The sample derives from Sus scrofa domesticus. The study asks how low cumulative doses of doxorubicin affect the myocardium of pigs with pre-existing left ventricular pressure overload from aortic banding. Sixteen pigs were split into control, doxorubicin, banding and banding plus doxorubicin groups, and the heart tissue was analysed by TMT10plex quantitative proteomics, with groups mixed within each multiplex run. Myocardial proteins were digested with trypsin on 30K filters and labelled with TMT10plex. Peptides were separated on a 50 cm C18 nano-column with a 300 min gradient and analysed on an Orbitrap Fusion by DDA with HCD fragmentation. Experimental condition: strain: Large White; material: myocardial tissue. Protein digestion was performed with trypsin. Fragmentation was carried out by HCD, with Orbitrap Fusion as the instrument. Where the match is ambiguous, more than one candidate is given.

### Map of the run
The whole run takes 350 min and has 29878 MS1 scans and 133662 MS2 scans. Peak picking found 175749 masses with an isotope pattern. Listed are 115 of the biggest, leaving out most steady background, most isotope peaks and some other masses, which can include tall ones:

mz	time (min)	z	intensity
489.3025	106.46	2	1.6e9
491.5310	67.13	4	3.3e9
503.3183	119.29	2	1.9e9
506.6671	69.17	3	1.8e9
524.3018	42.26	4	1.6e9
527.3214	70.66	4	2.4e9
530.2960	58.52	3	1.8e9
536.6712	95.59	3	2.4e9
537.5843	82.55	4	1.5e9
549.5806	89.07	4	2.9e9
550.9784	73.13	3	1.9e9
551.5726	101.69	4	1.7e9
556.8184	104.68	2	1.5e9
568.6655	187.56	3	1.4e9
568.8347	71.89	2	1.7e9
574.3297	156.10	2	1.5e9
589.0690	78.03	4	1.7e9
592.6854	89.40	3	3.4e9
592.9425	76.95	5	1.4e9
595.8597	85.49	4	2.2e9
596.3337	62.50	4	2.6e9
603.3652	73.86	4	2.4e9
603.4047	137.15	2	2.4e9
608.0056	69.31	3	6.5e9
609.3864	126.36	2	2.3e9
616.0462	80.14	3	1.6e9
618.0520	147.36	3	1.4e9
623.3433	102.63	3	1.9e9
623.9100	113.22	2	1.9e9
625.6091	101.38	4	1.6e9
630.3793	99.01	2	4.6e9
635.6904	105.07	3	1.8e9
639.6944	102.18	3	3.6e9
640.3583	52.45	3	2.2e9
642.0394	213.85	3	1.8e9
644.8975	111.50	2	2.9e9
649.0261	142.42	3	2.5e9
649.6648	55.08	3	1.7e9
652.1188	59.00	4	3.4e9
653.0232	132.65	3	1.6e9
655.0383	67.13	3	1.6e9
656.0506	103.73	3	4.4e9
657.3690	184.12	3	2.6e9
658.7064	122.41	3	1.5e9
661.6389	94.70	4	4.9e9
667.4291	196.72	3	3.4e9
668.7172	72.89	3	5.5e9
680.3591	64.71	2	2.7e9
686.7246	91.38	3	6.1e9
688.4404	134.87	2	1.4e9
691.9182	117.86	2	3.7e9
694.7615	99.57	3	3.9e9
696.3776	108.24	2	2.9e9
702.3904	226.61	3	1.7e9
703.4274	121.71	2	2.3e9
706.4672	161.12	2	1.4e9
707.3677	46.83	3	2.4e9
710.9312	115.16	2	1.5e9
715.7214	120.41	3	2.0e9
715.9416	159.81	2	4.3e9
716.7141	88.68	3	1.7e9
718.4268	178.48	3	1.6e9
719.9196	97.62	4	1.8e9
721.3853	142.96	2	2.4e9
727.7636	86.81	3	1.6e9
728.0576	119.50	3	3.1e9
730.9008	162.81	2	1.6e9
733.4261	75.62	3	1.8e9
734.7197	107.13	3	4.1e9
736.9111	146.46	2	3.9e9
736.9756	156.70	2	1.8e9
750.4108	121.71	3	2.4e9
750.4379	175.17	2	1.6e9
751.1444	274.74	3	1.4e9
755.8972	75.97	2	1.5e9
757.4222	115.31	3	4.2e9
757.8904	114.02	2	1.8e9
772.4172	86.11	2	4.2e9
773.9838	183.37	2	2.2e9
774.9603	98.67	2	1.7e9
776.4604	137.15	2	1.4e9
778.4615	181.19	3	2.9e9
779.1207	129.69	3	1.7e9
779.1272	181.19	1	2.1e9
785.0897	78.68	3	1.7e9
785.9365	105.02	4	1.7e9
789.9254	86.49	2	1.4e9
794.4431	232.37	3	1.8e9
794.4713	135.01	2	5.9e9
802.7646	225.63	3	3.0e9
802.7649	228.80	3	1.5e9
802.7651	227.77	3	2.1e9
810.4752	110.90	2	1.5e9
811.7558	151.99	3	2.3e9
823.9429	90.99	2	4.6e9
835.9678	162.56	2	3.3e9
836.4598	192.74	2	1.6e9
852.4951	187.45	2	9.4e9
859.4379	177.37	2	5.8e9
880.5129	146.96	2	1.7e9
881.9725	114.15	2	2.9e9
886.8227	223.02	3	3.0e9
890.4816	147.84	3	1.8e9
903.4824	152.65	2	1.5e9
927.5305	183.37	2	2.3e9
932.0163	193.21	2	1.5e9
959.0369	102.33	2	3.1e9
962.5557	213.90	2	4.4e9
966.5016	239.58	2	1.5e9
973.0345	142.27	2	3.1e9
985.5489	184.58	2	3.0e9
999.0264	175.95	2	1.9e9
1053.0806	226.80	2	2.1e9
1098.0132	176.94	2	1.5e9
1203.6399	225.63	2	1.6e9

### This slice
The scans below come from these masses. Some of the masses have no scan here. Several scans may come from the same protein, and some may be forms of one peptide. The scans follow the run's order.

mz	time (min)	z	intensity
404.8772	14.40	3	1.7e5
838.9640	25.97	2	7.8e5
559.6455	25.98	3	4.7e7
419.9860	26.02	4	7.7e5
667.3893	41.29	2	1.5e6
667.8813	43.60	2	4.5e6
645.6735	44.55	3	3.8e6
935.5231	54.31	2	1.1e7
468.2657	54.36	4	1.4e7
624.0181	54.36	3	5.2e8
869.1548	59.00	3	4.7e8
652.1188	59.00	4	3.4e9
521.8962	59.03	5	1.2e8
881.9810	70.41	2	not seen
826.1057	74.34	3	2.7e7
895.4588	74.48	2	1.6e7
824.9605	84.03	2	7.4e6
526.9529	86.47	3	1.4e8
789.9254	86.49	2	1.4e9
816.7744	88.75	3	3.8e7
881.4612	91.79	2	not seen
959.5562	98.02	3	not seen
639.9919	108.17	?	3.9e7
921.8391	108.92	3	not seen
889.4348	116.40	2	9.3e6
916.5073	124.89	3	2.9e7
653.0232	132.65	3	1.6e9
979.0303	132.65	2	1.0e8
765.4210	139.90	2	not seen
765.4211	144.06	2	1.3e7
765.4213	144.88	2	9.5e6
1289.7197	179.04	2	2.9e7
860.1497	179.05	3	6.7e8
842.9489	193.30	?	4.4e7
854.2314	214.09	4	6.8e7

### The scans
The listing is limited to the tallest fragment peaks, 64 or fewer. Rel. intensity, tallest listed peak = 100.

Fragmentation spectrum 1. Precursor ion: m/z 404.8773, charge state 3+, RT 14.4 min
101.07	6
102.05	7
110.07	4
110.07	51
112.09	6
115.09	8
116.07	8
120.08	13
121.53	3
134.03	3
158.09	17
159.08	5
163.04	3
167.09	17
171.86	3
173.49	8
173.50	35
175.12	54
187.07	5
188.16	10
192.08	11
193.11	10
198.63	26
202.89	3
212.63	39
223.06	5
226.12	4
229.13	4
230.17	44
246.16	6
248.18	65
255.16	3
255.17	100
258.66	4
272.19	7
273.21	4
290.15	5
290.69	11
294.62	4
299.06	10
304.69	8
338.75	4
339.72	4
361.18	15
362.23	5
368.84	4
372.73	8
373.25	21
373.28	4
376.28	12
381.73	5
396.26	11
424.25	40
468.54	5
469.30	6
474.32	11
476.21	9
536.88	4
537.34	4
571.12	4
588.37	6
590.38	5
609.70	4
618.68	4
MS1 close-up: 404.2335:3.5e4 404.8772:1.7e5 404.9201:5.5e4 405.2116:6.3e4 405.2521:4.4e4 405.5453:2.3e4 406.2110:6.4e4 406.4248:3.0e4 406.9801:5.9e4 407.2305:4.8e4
Best match: (+229.16)-H(+57.02)IAEDADR
Match confidence: high
Peak identities:
Imm-E: 102.05
Imm-H: 110.07
Imm-R-NH3: 112.09
y1-NH3: 158.09
y1: 175.12
b1²⁺: 212.63
tag ion: 230.17
y2: 290.15
y5-NH3²⁺: 294.62
b3²⁺: 304.69
y3: 361.18
a1: 396.26
b1: 424.25
y4: 476.21

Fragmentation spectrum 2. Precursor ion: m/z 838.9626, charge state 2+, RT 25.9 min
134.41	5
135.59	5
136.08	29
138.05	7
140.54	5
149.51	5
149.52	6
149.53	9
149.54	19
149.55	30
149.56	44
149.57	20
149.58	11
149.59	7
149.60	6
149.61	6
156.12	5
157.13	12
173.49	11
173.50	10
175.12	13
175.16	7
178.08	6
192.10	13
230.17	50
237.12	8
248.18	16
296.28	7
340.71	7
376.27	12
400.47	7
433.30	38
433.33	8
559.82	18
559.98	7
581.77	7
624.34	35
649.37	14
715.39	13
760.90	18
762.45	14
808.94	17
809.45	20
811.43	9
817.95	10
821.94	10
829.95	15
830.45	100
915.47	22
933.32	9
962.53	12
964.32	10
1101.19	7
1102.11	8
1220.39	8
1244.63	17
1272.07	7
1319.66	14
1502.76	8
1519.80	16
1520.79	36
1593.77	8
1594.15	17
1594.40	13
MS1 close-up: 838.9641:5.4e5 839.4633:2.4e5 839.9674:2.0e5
Best match: (+229.16)-AEERAELSEGK(+229.16)
Match confidence: very high
Peak identities:
tag ion: 230.17
y1: 376.27
y2: 433.30
y8²⁺: 559.82
y9²⁺: 624.34
y4: 649.37
b4: 715.39
y5: 762.45
p-H2O²⁺: 829.95
p-NH3²⁺: 830.45
b6: 915.47
y7: 962.53
b9: 1244.63

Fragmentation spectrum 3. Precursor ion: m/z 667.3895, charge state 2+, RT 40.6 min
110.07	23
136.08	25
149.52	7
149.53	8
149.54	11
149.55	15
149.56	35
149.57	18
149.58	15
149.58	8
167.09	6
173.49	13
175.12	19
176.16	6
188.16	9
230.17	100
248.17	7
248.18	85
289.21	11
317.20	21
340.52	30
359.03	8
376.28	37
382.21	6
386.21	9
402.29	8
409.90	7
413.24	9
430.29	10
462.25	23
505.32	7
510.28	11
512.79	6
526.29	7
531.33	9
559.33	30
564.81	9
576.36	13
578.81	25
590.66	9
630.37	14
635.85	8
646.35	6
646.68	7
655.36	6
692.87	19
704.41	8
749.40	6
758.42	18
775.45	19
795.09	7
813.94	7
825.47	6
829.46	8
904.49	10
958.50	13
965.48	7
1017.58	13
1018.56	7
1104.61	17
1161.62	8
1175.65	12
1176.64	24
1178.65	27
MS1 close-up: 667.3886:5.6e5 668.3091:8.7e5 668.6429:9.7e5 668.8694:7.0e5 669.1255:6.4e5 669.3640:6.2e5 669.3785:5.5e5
Best match: (+229.16)-SLEAQAEK(+229.16)
Match confidence: very high
Peak identities:
tag ion: 230.17
a1: 289.21
b1: 317.20
y1: 376.28
a2: 402.29
b2: 430.29
y2: 505.32
a3: 531.33
b3: 559.33
y3: 576.36
b4: 630.37
y4: 704.41
b5: 758.42
y5: 775.45
b6: 829.46
y6: 904.49
b7: 958.50
y7: 1017.58

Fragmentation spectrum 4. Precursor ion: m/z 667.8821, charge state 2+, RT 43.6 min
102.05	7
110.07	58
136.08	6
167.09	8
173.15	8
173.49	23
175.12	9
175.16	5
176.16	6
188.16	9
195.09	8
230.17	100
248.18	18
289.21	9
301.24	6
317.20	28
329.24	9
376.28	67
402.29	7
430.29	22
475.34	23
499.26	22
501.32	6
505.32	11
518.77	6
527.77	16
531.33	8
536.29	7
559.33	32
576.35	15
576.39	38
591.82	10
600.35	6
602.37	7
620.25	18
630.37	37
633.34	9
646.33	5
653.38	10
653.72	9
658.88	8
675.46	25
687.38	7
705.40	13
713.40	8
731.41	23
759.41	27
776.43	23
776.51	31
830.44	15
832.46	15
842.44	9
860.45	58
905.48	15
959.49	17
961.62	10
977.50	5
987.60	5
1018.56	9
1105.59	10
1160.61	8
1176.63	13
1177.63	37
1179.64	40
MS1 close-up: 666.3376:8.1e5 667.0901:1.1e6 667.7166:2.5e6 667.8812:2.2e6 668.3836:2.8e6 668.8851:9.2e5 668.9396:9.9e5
Against scan 3, the neutral mass is about 0.99 Da heavier. Recurring here: scan 3's b1, b2, b3, b4, y1, y2 and y3. Shifted by that mass: scan 3's b5 to 759.41, b6 to 830.44, b7 to 959.49, y4 to 705.40, y5 to 776.43.
Best match: (+229.16)-SLEAQ(+0.98)AEK(+229.16)
Match confidence: very high
Peak identities:
Imm-E: 102.05
tag ion: 230.17
a1: 289.21
b1: 317.20
y1: 376.28
a2: 402.29
b2: 430.29
y2: 505.32
a3: 531.33
b3: 559.33
y3: 576.35
a4: 602.37
b4: 630.37
p-H2O²⁺: 658.88
y4-H2O: 687.38
y4: 705.40
a5: 731.41
b5: 759.41
y5: 776.43
b6: 830.44
y6: 905.48
b7: 959.49
y7: 1018.56

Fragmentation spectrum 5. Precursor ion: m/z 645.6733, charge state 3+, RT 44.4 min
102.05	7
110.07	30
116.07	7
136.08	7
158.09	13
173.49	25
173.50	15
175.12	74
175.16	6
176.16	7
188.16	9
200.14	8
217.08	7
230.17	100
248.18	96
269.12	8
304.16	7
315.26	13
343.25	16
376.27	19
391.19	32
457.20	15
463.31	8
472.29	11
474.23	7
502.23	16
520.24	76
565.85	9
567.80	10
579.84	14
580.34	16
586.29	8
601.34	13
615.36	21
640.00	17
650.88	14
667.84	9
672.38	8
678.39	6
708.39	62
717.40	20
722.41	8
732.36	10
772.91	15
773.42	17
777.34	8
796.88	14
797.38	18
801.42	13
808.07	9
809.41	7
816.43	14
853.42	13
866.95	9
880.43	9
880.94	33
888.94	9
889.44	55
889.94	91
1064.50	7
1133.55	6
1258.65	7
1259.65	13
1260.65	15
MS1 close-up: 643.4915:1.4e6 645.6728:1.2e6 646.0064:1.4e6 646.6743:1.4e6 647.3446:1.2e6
Best match: (+229.16)-LEEAEK(+229.16)AADESER
Match confidence: very high
Peak identities:
Imm-E: 102.05
y1-NH3: 158.09
y1: 175.12
internal ES: 217.08
tag ion: 230.17
y2: 304.16
a1: 315.26
b1: 343.25
y3: 391.19
b2: 472.29
y4-H2O: 502.23
y4: 520.24
y8²⁺: 567.80
b6²⁺: 579.84
b6²⁺ iso1: 580.34
b3: 601.34
b7²⁺: 615.36
b8²⁺: 650.88
y10²⁺: 667.84
b4: 672.38
b9²⁺: 708.39
y11²⁺: 732.36
b10²⁺: 772.91
b10²⁺ iso1: 773.42
y7: 777.34
y12²⁺: 796.88
y12²⁺ iso1: 797.38
b5: 801.42
b11²⁺: 816.43

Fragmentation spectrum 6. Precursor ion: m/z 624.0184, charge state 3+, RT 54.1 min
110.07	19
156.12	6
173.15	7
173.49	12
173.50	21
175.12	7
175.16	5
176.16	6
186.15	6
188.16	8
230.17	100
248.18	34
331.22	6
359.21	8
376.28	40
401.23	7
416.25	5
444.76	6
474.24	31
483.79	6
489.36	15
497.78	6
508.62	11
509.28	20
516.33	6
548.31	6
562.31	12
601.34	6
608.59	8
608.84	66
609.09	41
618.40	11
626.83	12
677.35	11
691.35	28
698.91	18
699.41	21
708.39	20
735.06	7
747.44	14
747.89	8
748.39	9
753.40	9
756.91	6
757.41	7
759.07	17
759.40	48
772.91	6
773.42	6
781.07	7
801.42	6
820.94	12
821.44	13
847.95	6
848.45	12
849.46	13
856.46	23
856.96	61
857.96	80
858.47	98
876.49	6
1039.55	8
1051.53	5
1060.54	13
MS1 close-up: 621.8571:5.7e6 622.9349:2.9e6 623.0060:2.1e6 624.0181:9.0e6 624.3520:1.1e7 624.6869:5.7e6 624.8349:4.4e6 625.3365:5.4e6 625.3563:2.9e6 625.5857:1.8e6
Best match: (+229.16)-EDK(+229.16)YEEEIK(+229.16)
Match confidence: very high
Peak identities:
tag ion: 230.17
a1: 331.22
b1: 359.21
y1: 376.28
b3²⁺: 416.25
b2: 474.24
y2: 489.36
b4²⁺: 497.78
b5²⁺: 562.31
y3: 618.40
b6²⁺: 626.83
b7²⁺: 691.35
y7²⁺: 698.91
y7²⁺ iso1: 699.41
y4: 747.44
b8²⁺: 747.89
b8²⁺ iso1: 748.39
y5: 876.49
y6: 1039.55

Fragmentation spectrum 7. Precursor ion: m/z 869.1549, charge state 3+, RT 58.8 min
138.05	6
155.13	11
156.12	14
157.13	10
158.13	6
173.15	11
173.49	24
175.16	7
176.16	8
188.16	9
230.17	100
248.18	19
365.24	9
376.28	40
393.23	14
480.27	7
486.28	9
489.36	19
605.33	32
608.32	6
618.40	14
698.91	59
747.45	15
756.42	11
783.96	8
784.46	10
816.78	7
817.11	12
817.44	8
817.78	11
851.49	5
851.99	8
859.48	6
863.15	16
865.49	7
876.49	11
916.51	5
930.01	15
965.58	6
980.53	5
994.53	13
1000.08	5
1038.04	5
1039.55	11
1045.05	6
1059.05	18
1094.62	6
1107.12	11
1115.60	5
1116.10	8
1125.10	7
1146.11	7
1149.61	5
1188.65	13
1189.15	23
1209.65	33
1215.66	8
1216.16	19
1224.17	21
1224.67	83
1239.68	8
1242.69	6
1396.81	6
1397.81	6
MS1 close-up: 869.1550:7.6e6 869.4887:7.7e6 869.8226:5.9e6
Relative to scan 6, this peptide measures about 735.41 Da heavier. Shared peaks include that scan's y1, y2, y3, y4, y5, y6 and y7²⁺. Shifted by that mass, divided by the ion's charge: scan 6's b1 to 1094.62 (b5 here), b2 to 1209.65 (b6 here), b3²⁺ to 783.96 (b7²⁺ here), b4²⁺ to 865.49 (b8²⁺ here), b5²⁺ to 930.01 (b9²⁺ here).
Best match: (+229.16)-YSQK(+229.16)EDK(+229.16)YEEEIK(+229.16)
Match confidence: very high
Peak identities:
tag ion: 230.17
a1: 365.24
y1: 376.28
b1: 393.23
b2: 480.27
y2: 489.36
b6²⁺: 605.33
b3: 608.32
y3: 618.40
y7²⁺: 698.91
y4: 747.45
y8²⁺: 756.42
b7²⁺: 783.96
b7²⁺ iso1: 784.46
p-H2O³⁺: 863.15
b8²⁺: 865.49
y5: 876.49
b9²⁺: 930.01
b4: 965.58
b10²⁺: 994.53
y6: 1039.55
b11²⁺: 1059.05
b5: 1094.62
y12²⁺: 1107.12
b12²⁺: 1115.60
b12²⁺ iso1: 1116.10
b6: 1209.65
y7: 1396.81
y7 iso1: 1397.81

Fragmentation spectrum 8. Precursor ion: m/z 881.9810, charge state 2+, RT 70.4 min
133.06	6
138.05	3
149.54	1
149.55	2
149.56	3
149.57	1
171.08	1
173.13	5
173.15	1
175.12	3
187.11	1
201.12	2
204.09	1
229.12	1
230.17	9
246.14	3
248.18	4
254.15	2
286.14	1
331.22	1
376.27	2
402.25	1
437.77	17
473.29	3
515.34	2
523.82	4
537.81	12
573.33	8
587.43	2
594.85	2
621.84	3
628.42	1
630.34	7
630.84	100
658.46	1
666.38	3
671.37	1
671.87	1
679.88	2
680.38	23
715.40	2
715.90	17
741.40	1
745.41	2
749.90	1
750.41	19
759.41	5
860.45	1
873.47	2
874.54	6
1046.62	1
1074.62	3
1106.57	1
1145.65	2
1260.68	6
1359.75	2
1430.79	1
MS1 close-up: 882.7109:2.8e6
Best match: (+229.16)-K(+229.16)ATDAEADVASLN
Match confidence: very high
Peak identities:
y1: 133.06
internal SL-CO: 173.13
internal SL: 201.12
y2-NH3: 229.12
tag ion: 230.17
y2: 246.14
internal ADV: 286.14
b6²⁺: 537.81
b7²⁺: 573.33
b1: 587.43
b8-H2O²⁺: 621.84
b8²⁺: 630.84
b2: 658.46
b9-H2O²⁺: 671.37
b9-H2O²⁺ iso1: 671.87
b9²⁺: 680.38
b10²⁺: 715.90
b11-H2O²⁺: 750.41
b11²⁺: 759.41
p-NH3²⁺: 873.47
b4: 874.54
a6: 1046.62
b6: 1074.62
b7: 1145.65
b8: 1260.68
b9: 1359.75
b10: 1430.79

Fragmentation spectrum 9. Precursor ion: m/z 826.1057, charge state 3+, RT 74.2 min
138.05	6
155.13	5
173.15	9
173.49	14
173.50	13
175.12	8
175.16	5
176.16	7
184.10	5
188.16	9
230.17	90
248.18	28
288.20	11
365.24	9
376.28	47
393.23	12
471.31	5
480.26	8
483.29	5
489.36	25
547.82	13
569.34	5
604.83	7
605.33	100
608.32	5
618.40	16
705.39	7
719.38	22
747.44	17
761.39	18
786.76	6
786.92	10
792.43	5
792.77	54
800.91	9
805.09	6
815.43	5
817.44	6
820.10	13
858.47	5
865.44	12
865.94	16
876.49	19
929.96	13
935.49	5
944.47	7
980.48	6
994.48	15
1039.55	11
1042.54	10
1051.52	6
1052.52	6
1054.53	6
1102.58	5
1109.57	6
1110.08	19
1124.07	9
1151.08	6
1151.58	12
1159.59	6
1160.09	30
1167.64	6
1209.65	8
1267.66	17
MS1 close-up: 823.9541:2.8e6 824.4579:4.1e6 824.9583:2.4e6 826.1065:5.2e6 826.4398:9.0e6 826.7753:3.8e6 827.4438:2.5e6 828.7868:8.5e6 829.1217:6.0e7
Against scan 7, the neutral mass is about 129.15 Da lighter. The peaks in common include scan 7's b6, b6²⁺, y1, y2, y3, y4, y5 and y6. Moved by the same mass, divided by the ion's charge: scan 7's b7²⁺ to 719.38, b8²⁺ to 800.91, b9²⁺ to 865.44, b10²⁺ to 929.96, b11²⁺ to 994.48.
Best match: (+229.16)-YSQK(+229.16)EDK(+100.02)YEEEIK(+229.16)
Match confidence: high
Peak identities:
tag ion: 230.17
a1: 365.24
y1: 376.28
b1: 393.23
b2: 480.26
b4²⁺: 483.29
y2: 489.36
b5²⁺: 547.82
b6²⁺: 605.33
b3: 608.32
y3: 618.40
b7²⁺: 719.38
y4: 747.44
b8²⁺: 800.91
p-H2O³⁺: 820.10
y5-H2O: 858.47
b9²⁺: 865.44
b9²⁺ iso1: 865.94
y5: 876.49
b10²⁺: 929.96
b11²⁺: 994.48
y6: 1039.55
y12²⁺: 1042.54
b6: 1209.65
y7: 1267.66

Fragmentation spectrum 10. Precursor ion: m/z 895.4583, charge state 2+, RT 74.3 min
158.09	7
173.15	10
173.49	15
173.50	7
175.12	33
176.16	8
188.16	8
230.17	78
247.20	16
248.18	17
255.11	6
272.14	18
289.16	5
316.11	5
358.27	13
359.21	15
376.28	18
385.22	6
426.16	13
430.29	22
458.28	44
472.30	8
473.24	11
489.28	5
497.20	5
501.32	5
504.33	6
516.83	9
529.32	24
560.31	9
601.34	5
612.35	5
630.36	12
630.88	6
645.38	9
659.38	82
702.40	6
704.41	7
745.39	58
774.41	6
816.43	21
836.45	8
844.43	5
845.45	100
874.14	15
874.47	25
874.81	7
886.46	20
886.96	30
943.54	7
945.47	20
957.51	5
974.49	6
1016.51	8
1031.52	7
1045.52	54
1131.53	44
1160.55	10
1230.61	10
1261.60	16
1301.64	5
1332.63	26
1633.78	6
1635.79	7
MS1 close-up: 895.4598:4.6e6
Best match: (+229.16)-K(+100.02)ATDAEADVASLNR
Match confidence: high
Peak identities:
y1-NH3: 158.09
y1: 175.12
tag ion: 230.17
y2-NH3: 272.14
y2: 289.16
internal DAE: 316.11
y3-NH3: 385.22
a1: 430.29
b1: 458.28
y4: 489.28
a2: 501.32
b2: 529.32
y5: 560.31
b3-H2O: 612.35
b3: 630.36
y6: 659.38
b4: 745.39
y7: 774.41
b5: 816.43
y8: 845.45
p-H2O²⁺: 886.46
p-H2O²⁺ iso1: 886.96
b6: 945.47
y9: 974.49
b7: 1016.51
y10: 1045.52
b8: 1131.53
y11: 1160.55
b9: 1230.61
y12: 1261.60
b10: 1301.64
y13: 1332.63

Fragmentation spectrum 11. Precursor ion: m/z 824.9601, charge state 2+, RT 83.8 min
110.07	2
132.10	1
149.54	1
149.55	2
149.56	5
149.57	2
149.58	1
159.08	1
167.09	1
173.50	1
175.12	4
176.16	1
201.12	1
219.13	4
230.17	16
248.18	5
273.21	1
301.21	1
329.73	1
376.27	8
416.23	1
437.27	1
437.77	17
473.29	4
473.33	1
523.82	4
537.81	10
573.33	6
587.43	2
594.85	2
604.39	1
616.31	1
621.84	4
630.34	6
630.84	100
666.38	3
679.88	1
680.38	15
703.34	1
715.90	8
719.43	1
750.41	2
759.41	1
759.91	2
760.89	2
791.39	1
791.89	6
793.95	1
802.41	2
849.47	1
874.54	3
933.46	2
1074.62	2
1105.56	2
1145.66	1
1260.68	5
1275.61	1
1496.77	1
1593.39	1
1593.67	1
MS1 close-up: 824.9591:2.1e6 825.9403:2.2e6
Against scan 8, this peptide measures about 114.04 Da lighter. The peaks in common include that scan's b6²⁺, b7, b7²⁺, b8, b8²⁺, b9²⁺, b10²⁺ and b11²⁺. Shifted by that mass: that scan's y2 to 132.10 (y1 here).
Best match: (+229.16)-K(+229.16)ATDAEADVASL
Match confidence: very high
Peak identities:
y1: 132.10
internal AS: 159.08
y2-H2O: 201.12
y2: 219.13
tag ion: 230.17
b6²⁺: 537.81
b7²⁺: 573.33
b1: 587.43
b8-H2O²⁺: 621.84
b8²⁺: 630.84
b9²⁺: 680.38
b10²⁺: 715.90
b11-H2O²⁺: 750.41
b11²⁺: 759.41
b11²⁺ iso1: 759.91
b4: 874.54
b6: 1074.62
b7: 1145.66
b8: 1260.68

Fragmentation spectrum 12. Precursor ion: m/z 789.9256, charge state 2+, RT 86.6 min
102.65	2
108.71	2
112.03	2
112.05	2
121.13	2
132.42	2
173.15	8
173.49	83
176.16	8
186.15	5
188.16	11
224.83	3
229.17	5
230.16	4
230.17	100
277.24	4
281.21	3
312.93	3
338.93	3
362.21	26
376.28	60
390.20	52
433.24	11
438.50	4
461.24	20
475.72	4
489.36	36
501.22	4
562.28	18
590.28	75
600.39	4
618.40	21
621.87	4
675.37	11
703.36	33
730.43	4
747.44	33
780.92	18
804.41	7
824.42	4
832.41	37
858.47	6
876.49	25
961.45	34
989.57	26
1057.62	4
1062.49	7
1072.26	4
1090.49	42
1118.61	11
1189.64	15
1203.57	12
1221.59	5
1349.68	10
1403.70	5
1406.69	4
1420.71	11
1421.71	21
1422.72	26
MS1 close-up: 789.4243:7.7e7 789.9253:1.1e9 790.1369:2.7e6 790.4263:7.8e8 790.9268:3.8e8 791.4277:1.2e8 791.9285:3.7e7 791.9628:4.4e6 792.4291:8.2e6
Best match: (+229.16)-C(+57.02)AELEEELK(+229.16)
Match confidence: very high
Peak identities:
tag ion: 230.17
a1: 362.21
y1: 376.28
b1: 390.20
a2: 433.24
b2: 461.24
y2: 489.36
internal ELEE: 501.22
a3: 562.28
b3: 590.28
y3-H2O: 600.39
y3: 618.40
a4: 675.37
b4: 703.36
y4: 747.44
p-H2O²⁺: 780.92
a5: 804.41
b5: 832.41
y5-H2O: 858.47
y5: 876.49
b6: 961.45
y6: 989.57
a7: 1062.49
b7: 1090.49
y7: 1118.61
y8: 1189.64
b8: 1203.57

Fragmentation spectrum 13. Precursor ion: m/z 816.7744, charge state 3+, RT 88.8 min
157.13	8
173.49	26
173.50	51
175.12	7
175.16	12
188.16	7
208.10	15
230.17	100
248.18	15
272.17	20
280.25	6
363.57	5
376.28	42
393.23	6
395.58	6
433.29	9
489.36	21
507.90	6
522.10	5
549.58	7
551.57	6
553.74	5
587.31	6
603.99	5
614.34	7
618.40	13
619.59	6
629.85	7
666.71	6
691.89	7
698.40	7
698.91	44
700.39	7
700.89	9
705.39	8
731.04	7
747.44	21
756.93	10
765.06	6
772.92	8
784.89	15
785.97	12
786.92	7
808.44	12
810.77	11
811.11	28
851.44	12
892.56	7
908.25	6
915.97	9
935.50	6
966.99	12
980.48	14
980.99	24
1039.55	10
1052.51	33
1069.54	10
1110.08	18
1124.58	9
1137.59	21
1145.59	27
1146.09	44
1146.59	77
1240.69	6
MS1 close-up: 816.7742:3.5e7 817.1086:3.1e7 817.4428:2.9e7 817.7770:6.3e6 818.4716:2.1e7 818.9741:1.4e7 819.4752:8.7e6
Compared with scan 7, this peptide measures about 157.14 Da lighter. Recurring here: scan 7's b1, y1, y2, y3, y4, y6 and y7²⁺. Shifted by that mass, divided by the ion's charge: scan 7's b4 to 808.44, b6 to 1052.51, b7²⁺ to 705.39, b8²⁺ to 786.92, b9²⁺ to 851.44.
Best match: (+229.16)-YSQK(+72.02)EDK(+229.16)YEEEIK(+229.16)
Match confidence: moderate
Peak identities:
tag ion: 230.17
y1: 376.28
b1: 393.23
y2: 489.36
y3: 618.40
y7²⁺: 698.91
b7²⁺: 705.39
y4: 747.44
b8²⁺: 786.92
b4: 808.44
p-H2O³⁺: 810.77
p-NH3³⁺: 811.11
b9²⁺: 851.44
b10²⁺: 915.97
b11²⁺: 980.48
b11²⁺ iso1: 980.99
y6: 1039.55
b6: 1052.51

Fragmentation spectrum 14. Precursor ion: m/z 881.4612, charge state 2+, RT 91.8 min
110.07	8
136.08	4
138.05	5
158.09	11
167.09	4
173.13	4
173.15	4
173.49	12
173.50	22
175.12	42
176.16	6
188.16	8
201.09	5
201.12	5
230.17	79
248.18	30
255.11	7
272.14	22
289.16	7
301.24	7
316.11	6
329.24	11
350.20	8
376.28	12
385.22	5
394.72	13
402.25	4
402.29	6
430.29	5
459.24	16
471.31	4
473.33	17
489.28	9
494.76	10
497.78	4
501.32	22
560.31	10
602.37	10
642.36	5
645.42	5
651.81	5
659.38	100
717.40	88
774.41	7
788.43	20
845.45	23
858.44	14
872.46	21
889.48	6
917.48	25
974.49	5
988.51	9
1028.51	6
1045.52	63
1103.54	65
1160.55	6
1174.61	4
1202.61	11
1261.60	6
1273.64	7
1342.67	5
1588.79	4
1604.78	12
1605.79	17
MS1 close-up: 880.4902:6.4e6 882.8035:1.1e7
Against scan 10, this peptide measures about 27.99 Da lighter. Shared peaks include scan 10's y5, y6, y7, y8, y9, y10, y11 and y12. Moved by the same mass: that scan's b1 to 430.29, b2 to 501.32, b3 to 602.37, b4 to 717.40, b5 to 788.43.
Best match: (+229.16)-K(+72.02)ATDAEADVASLNR
Match confidence: moderate
Peak identities:
y1-NH3: 158.09
internal SL-CO: 173.13
y1: 175.12
internal AE: 201.09
internal SL: 201.12
tag ion: 230.17
y2-NH3: 272.14
y2: 289.16
internal DAE: 316.11
y3-NH3: 385.22
y3: 402.25
a1: 402.29
b1: 430.29
a2: 473.33
y4: 489.28
b7²⁺: 494.76
b2: 501.32
y5: 560.31
b3: 602.37
y6-NH3: 642.36
y6: 659.38
b4: 717.40
y7: 774.41
b5: 788.43
y8: 845.45
p-H2O²⁺: 872.46
a6: 889.48
b6: 917.48
y9: 974.49
b7: 988.51
y10: 1045.52
b8: 1103.54
y11: 1160.55
a9: 1174.61
b9: 1202.61
y12: 1261.60
b10: 1273.64
b11-H2O: 1342.67

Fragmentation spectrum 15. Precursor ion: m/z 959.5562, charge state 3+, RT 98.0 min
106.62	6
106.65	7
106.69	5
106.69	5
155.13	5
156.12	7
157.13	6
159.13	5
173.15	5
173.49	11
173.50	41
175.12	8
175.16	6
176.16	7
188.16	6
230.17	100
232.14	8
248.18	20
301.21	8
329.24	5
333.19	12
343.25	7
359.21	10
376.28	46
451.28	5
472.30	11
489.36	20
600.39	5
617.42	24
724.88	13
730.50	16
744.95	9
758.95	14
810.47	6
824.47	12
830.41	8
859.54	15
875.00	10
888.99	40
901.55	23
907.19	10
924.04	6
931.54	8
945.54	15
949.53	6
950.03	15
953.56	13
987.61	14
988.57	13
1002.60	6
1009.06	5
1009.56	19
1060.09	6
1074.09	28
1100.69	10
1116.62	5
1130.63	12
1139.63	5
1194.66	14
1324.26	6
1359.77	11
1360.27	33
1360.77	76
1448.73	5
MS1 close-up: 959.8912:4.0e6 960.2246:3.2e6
Best match: (+229.16)-AQK(+229.16)DEEK(+229.16)MEIQEIQLK(+229.16)
Match confidence: very high
Peak identities:
tag ion: 230.17
b1: 301.21
y1: 376.28
b4²⁺: 451.28
y2: 489.36
y3-NH3: 600.39
y3: 617.42
y4: 730.50
b7²⁺: 758.95
b8²⁺: 824.47
b9²⁺: 888.99
b4: 901.55
y11²⁺: 924.04
b10²⁺: 945.54
p-H2O³⁺: 953.56
y6: 987.61
y12²⁺: 988.57
b11²⁺: 1009.56
b12²⁺: 1074.09
y7: 1100.69
b13²⁺: 1130.63
b14²⁺: 1194.66
y9: 1360.77

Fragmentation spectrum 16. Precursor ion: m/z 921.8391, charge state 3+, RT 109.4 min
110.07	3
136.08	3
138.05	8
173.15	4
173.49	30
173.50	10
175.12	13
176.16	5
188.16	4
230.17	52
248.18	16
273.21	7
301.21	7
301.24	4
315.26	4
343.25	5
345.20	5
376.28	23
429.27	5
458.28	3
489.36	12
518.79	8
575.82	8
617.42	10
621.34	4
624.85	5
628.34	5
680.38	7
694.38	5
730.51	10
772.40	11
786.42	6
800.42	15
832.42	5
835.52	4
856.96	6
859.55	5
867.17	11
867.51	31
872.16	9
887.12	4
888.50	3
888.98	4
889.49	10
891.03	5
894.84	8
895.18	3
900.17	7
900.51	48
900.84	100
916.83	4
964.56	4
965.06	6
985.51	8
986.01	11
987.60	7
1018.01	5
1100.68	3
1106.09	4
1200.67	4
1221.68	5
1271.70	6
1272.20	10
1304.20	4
Compared with scan 15, the neutral mass is about 113.15 Da lighter. The peaks in common include that scan's b1, y1, y2, y3, y4, y6 and y7. Moved by the same mass, divided by the ion's charge: scan 15's b9²⁺ to 832.42.
Best match: (+229.16)-AQK(+100.02)DEEK(+229.16)M(+15.99)EIQEIQLK(+229.16)
Match confidence: moderate
Peak identities:
tag ion: 230.17
a1: 273.21
b1: 301.21
y1: 376.28
b2: 429.27
y2: 489.36
y3: 617.42
y9-NH3²⁺: 680.38
b7²⁺: 694.38
y4: 730.51
b4: 772.40
b9²⁺: 832.42
y5: 859.55
p-CH4SO³⁺: 900.51
p-CH4SO³⁺ iso1: 900.84
y6: 987.60
y7: 1100.68

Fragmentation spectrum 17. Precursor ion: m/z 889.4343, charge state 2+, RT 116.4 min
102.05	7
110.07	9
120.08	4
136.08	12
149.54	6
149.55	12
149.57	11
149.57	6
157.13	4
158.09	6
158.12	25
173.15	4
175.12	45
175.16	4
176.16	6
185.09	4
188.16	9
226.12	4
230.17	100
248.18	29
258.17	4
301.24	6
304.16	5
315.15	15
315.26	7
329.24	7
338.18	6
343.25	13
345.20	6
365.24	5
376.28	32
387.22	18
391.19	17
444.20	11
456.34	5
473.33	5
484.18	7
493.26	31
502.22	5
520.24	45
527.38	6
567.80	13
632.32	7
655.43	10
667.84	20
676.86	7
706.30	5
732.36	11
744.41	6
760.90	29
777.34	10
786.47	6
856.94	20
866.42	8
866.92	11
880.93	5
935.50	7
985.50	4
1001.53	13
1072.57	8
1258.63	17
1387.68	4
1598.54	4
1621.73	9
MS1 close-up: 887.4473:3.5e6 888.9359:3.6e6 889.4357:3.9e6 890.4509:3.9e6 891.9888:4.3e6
Compared with scan 5, the neutral mass is about 157.14 Da lighter. The peaks in common include that scan's b1, y1, y2, y3, y4 and y7.
Best match: (+229.16)-LEEAEK(+72.02)AADESER
Match confidence: moderate
Peak identities:
Imm-E: 102.05
y1-NH3: 158.09
y1: 175.12
tag ion: 230.17
y2: 304.16
a1: 315.26
b1: 343.25
y3: 391.19
y4-H2O: 502.22
y4: 520.24
y6: 706.30
y7: 777.34
p-NH3²⁺: 880.93
b6: 1001.53
b7: 1072.57
b9: 1258.63
b10: 1387.68

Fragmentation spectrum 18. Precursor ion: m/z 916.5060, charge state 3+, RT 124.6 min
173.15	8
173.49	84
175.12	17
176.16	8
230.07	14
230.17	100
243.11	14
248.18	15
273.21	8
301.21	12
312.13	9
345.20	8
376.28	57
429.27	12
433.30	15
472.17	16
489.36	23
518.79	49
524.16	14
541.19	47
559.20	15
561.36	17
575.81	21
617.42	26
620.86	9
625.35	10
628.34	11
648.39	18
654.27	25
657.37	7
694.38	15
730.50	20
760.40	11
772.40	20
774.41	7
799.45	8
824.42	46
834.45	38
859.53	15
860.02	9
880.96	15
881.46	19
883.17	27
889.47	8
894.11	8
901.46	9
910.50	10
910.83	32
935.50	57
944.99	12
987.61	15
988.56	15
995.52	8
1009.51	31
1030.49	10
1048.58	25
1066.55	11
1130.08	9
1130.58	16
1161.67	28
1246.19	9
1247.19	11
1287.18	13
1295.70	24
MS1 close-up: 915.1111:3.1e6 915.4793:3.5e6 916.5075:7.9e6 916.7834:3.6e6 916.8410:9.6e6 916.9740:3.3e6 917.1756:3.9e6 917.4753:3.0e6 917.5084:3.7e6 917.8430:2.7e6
Against scan 15, the neutral mass is about 129.15 Da lighter. Recurring here: scan 15's b1, y1, y2, y3, y4, y6 and y12²⁺. Shifted by that mass, divided by the ion's charge: scan 15's b4 to 772.40, b7²⁺ to 694.38, b9²⁺ to 824.42, b10²⁺ to 880.96, b11²⁺ to 944.99.
Best match: (+229.16)-AQK(+100.02)DEEK(+229.16)MEIQEIQLK(+229.16)
Match confidence: high
Peak identities:
tag ion: 230.17
a1: 273.21
b1: 301.21
y1: 376.28
b2: 429.27
y2: 489.36
y3: 617.42
b3: 657.37
b7²⁺: 694.38
y4: 730.50
b4: 772.40
b9²⁺: 824.42
b10²⁺: 880.96
b10²⁺ iso1: 881.46
b5: 901.46
p-NH3³⁺: 910.83
b11²⁺: 944.99
y6: 987.61
y12²⁺: 988.56
b12²⁺: 1009.51
b6: 1030.49
b14²⁺: 1130.08
b14²⁺ iso1: 1130.58

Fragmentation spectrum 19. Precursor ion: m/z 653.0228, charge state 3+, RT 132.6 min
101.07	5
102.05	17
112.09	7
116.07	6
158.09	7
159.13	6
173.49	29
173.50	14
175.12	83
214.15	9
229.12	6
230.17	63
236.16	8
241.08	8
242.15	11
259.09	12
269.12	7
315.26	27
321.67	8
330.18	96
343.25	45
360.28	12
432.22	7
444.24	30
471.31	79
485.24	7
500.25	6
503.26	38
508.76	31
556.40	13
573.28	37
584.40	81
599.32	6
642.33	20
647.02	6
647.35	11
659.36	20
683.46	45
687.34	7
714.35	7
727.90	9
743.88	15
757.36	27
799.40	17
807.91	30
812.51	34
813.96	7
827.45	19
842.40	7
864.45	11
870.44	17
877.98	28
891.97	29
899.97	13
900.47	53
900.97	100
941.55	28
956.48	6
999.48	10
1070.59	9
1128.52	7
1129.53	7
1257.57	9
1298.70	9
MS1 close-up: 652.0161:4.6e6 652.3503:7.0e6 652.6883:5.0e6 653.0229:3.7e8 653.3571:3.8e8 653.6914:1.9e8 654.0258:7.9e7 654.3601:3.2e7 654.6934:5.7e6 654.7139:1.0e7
Best match: (+229.16)-IQLVEEELDRAQER
Match confidence: very high
Peak identities:
Imm-Q: 101.07
Imm-E: 102.05
Imm-R-NH3: 112.09
y1-NH3: 158.09
y1: 175.12
internal QL-CO: 214.15
internal VE: 229.12
tag ion: 230.17
internal EE-H2O: 241.08
internal QL: 242.15
internal EE: 259.09
a1: 315.26
y5-NH3²⁺: 321.67
y5²⁺: 330.18
b1: 343.25
y3: 432.22
y7²⁺: 444.24
b2: 471.31
y4-H2O: 485.24
y4: 503.26
y8²⁺: 508.76
a3: 556.40
y9²⁺: 573.28
b3: 584.40
y5-NH3: 642.33
p-H2O³⁺: 647.02
p-NH3³⁺: 647.35
y5: 659.36
b4: 683.46
y11²⁺: 687.34
b10²⁺: 727.90
y12²⁺: 743.88
y6-NH3: 757.36
y13-NH3²⁺: 799.40
y13²⁺: 807.91
b5: 812.51
b12²⁺: 827.45
y7-NH3: 870.44
b13²⁺: 891.97
b6: 941.55
y8-NH3: 999.48
b7: 1070.59
y9-NH3: 1128.52
y9-NH3 iso1: 1129.53
y10-NH3: 1257.57
b9: 1298.70

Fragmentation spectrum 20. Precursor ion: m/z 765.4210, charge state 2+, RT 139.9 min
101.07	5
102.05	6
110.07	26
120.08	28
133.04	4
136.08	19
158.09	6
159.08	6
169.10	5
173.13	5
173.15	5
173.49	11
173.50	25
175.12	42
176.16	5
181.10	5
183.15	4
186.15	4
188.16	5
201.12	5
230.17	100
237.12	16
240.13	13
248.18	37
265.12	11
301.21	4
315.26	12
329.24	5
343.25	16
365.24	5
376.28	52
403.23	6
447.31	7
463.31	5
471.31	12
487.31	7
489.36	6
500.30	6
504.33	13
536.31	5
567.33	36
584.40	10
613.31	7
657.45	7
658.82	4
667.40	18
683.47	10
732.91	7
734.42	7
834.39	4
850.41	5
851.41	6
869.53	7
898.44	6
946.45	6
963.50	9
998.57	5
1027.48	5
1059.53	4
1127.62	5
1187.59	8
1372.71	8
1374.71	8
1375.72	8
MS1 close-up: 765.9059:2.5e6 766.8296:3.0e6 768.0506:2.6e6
Relative to scan 19, the neutral mass is about 427.22 Da lighter. Recurring here: scan 19's b1, b2, b3, b4 and y1.
Best match: (+229.16)-IQLVE(+57.02)EELDR
Match confidence: moderate
Peak identities:
Imm-Q: 101.07
Imm-E: 102.05
y1-NH3: 158.09
y1: 175.12
tag ion: 230.17
a1: 315.26
b1: 343.25
y3: 403.23
b2: 471.31
b3: 584.40
b4: 683.47
b5: 869.53
y7: 946.45
b6: 998.57
y8: 1059.53
b7: 1127.62
y9: 1187.59

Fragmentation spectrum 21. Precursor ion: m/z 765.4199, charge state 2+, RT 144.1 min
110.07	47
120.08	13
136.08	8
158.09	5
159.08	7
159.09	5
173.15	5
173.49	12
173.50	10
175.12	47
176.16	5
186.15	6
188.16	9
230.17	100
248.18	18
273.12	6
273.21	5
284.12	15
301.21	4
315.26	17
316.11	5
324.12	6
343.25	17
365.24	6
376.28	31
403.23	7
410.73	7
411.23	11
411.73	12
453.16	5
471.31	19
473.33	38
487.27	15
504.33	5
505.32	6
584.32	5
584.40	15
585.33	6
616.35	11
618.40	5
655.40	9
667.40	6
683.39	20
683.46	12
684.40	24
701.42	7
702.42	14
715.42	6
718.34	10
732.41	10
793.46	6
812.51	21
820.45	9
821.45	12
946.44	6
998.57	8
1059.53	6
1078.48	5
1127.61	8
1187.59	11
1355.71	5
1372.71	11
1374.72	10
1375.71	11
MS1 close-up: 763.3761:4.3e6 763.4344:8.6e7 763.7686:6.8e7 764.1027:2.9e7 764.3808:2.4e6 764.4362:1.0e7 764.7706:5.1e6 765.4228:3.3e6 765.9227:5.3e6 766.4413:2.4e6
Compared with scan 19, the neutral mass is about 427.22 Da lighter. Recurring here: scan 19's b1, b2, b3, b4, b5 and y1.
Best match: (+229.16)-IQLVEE(+57.02)ELDR
Match confidence: moderate
Peak identities:
y1-NH3: 158.09
y1: 175.12
tag ion: 230.17
y2-NH3: 273.12
a1: 315.26
b1: 343.25
y3: 403.23
b2: 471.31
b3: 584.40
b4: 683.46
y5: 718.34
b5: 812.51
y7: 946.44
b6: 998.57
y8: 1059.53
b7: 1127.61
y9: 1187.59

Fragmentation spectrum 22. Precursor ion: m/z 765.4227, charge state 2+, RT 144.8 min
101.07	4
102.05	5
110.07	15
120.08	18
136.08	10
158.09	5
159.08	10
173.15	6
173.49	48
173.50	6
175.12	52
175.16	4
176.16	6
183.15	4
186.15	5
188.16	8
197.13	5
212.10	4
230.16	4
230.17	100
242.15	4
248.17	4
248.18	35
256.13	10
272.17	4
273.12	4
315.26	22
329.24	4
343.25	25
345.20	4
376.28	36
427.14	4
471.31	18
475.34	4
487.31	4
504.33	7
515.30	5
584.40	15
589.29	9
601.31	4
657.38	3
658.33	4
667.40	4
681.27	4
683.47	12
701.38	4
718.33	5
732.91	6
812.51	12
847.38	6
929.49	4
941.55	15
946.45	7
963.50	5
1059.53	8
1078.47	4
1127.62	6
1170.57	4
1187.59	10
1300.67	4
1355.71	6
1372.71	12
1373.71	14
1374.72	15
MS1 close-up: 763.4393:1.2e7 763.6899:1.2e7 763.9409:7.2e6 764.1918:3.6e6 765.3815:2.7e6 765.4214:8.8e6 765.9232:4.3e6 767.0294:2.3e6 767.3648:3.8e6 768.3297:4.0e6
Compared with scan 19, the neutral mass is about 427.22 Da lighter. Shared peaks include that scan's b1, b2, b3, b4, b5, b6 and y1.
Best match: (+229.16)-IQLVEEE(+57.02)LDR
Match confidence: moderate
Peak identities:
Imm-Q: 101.07
Imm-E: 102.05
y1-NH3: 158.09
y1: 175.12
tag ion: 230.17
y2-NH3: 273.12
a1: 315.26
b1: 343.25
b2: 471.31
b3: 584.40
y4: 589.29
b4: 683.47
y5: 718.33
b5: 812.51
y6: 847.38
b6: 941.55
y7: 946.45
y8: 1059.53
b7: 1127.62
y9-NH3: 1170.57
y9: 1187.59

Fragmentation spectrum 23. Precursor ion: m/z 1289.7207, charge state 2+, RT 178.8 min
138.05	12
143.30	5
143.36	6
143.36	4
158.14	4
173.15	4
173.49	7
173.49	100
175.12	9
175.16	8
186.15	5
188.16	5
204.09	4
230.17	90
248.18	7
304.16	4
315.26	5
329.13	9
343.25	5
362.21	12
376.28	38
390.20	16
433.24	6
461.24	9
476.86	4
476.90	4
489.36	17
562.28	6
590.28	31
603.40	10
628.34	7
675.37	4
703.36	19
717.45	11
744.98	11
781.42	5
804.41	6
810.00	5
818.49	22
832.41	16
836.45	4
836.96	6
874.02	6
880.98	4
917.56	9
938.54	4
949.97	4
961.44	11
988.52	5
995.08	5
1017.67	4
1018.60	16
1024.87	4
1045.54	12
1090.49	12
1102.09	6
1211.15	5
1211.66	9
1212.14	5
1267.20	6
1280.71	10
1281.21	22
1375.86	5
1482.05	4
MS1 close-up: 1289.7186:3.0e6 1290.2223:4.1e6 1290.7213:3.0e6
Against scan 12, this peptide measures about 999.59 Da heavier. The peaks in common include scan 12's b2, b3, b4, b5, b6, b7, y1 and y2.
Best match: (+229.16)-C(+57.02)AELEEELK(+229.16)TVTNNLK(+229.16)
Match confidence: very high
Peak identities:
tag ion: 230.17
a1: 362.21
y1: 376.28
b1: 390.20
a2: 433.24
b2: 461.24
y2: 489.36
a3: 562.28
b3: 590.28
y3: 603.40
a4: 675.37
b4: 703.36
y4: 717.45
y9²⁺: 744.98
a5: 804.41
y5: 818.49
b5: 832.41
y11²⁺: 874.02
b11²⁺: 880.98
y6: 917.56
y12²⁺: 938.54
b6: 961.44
b13²⁺: 988.52
y13²⁺: 995.08
y7: 1018.60
b14²⁺: 1045.54
b7: 1090.49
b15²⁺: 1102.09
p-H2O²⁺: 1280.71
p-NH3²⁺: 1281.21
y8: 1375.86

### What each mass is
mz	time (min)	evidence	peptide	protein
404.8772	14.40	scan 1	(+229.16)-H(+57.02)IAEDADR	TPM1
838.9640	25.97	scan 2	(+229.16)-AEERAELSEGK(+229.16)	TPM1
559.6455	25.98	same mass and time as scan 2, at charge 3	(+229.16)-AEERAELSEGK(+229.16)	TPM1
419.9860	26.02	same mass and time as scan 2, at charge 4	(+229.16)-AEERAELSEGK(+229.16)	TPM1
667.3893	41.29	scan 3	(+229.16)-SLEAQAEK(+229.16)	TPM1
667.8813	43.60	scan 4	(+229.16)-SLEAQ(+0.98)AEK(+229.16)	TPM1
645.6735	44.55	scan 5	(+229.16)-LEEAEK(+229.16)AADESER	TPM1 (or a close relative)
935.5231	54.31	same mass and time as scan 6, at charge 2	(+229.16)-EDK(+229.16)YEEEIK(+229.16)	TPM1 (or a close relative)
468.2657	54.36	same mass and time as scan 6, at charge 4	(+229.16)-EDK(+229.16)YEEEIK(+229.16)	TPM1 (or a close relative)
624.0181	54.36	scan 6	(+229.16)-EDK(+229.16)YEEEIK(+229.16)	TPM1 (or a close relative)
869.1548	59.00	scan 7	(+229.16)-YSQK(+229.16)EDK(+229.16)YEEEIK(+229.16)	TPM1
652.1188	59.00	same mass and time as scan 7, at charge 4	(+229.16)-YSQK(+229.16)EDK(+229.16)YEEEIK(+229.16)	TPM1
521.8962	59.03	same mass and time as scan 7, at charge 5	(+229.16)-YSQK(+229.16)EDK(+229.16)YEEEIK(+229.16)	TPM1
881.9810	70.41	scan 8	(+229.16)-K(+229.16)ATDAEADVASLN	TPM1
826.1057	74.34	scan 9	(+229.16)-YSQK(+229.16)EDK(+100.02)YEEEIK(+229.16)	TPM1
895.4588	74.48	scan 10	(+229.16)-K(+100.02)ATDAEADVASLNR	TPM1
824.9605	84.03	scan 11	(+229.16)-K(+229.16)ATDAEADVASL	TPM1
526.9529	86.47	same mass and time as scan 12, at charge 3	(+229.16)-C(+57.02)AELEEELK(+229.16)	TPM1
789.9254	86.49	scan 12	(+229.16)-C(+57.02)AELEEELK(+229.16)	TPM1
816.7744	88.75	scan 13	(+229.16)-YSQK(+72.02)EDK(+229.16)YEEEIK(+229.16) (uncertain)	TPM1, if the peptide is right
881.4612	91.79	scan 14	(+229.16)-K(+72.02)ATDAEADVASLNR (uncertain)	TPM1, if the peptide is right
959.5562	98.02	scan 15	(+229.16)-AQK(+229.16)DEEK(+229.16)MEIQEIQLK(+229.16)	TPM1
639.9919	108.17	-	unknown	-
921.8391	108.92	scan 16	(+229.16)-AQK(+100.02)DEEK(+229.16)M(+15.99)EIQEIQLK(+229.16) (uncertain)	TPM1, if the peptide is right
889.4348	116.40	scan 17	(+229.16)-LEEAEK(+72.02)AADESER (uncertain)	TPM1 (or a close relative), if the peptide is right
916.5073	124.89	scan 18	(+229.16)-AQK(+100.02)DEEK(+229.16)MEIQEIQLK(+229.16)	TPM1
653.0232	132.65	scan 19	(+229.16)-IQLVEEELDRAQER	TPM1 (or a close relative)
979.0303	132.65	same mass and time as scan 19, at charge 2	(+229.16)-IQLVEEELDRAQER	TPM1 (or a close relative)
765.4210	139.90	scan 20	(+229.16)-IQLVE(+57.02)EELDR (uncertain)	TPM1 (or a close relative), if the peptide is right
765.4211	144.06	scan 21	(+229.16)-IQLVEE(+57.02)ELDR (uncertain)	TPM1 (or a close relative), if the peptide is right
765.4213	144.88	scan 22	(+229.16)-IQLVEEE(+57.02)LDR (uncertain)	TPM1 (or a close relative), if the peptide is right
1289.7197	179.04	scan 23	(+229.16)-C(+57.02)AELEEELK(+229.16)TVTNNLK(+229.16)	TPM1
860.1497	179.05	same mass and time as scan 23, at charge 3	(+229.16)-C(+57.02)AELEEELK(+229.16)TVTNNLK(+229.16)	TPM1
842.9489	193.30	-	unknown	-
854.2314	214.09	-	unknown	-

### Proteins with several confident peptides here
- Scans 1, 2, 3, 4, 5, 6, 7, 8, 9, 10, 11, 12, 15, 18, 19 and 23: 13 peptides of Tropomyosin alpha-1 chain (TPM1, P42639). These scans cover residues 77-90, 92-105, 113-125, 134-149, 153-160 and 179-226 of its 284 residues. 3 of the peptides could also come from a close relative. Scans 13, 14, 16, 17, 20, 21 and 22 may belong here too.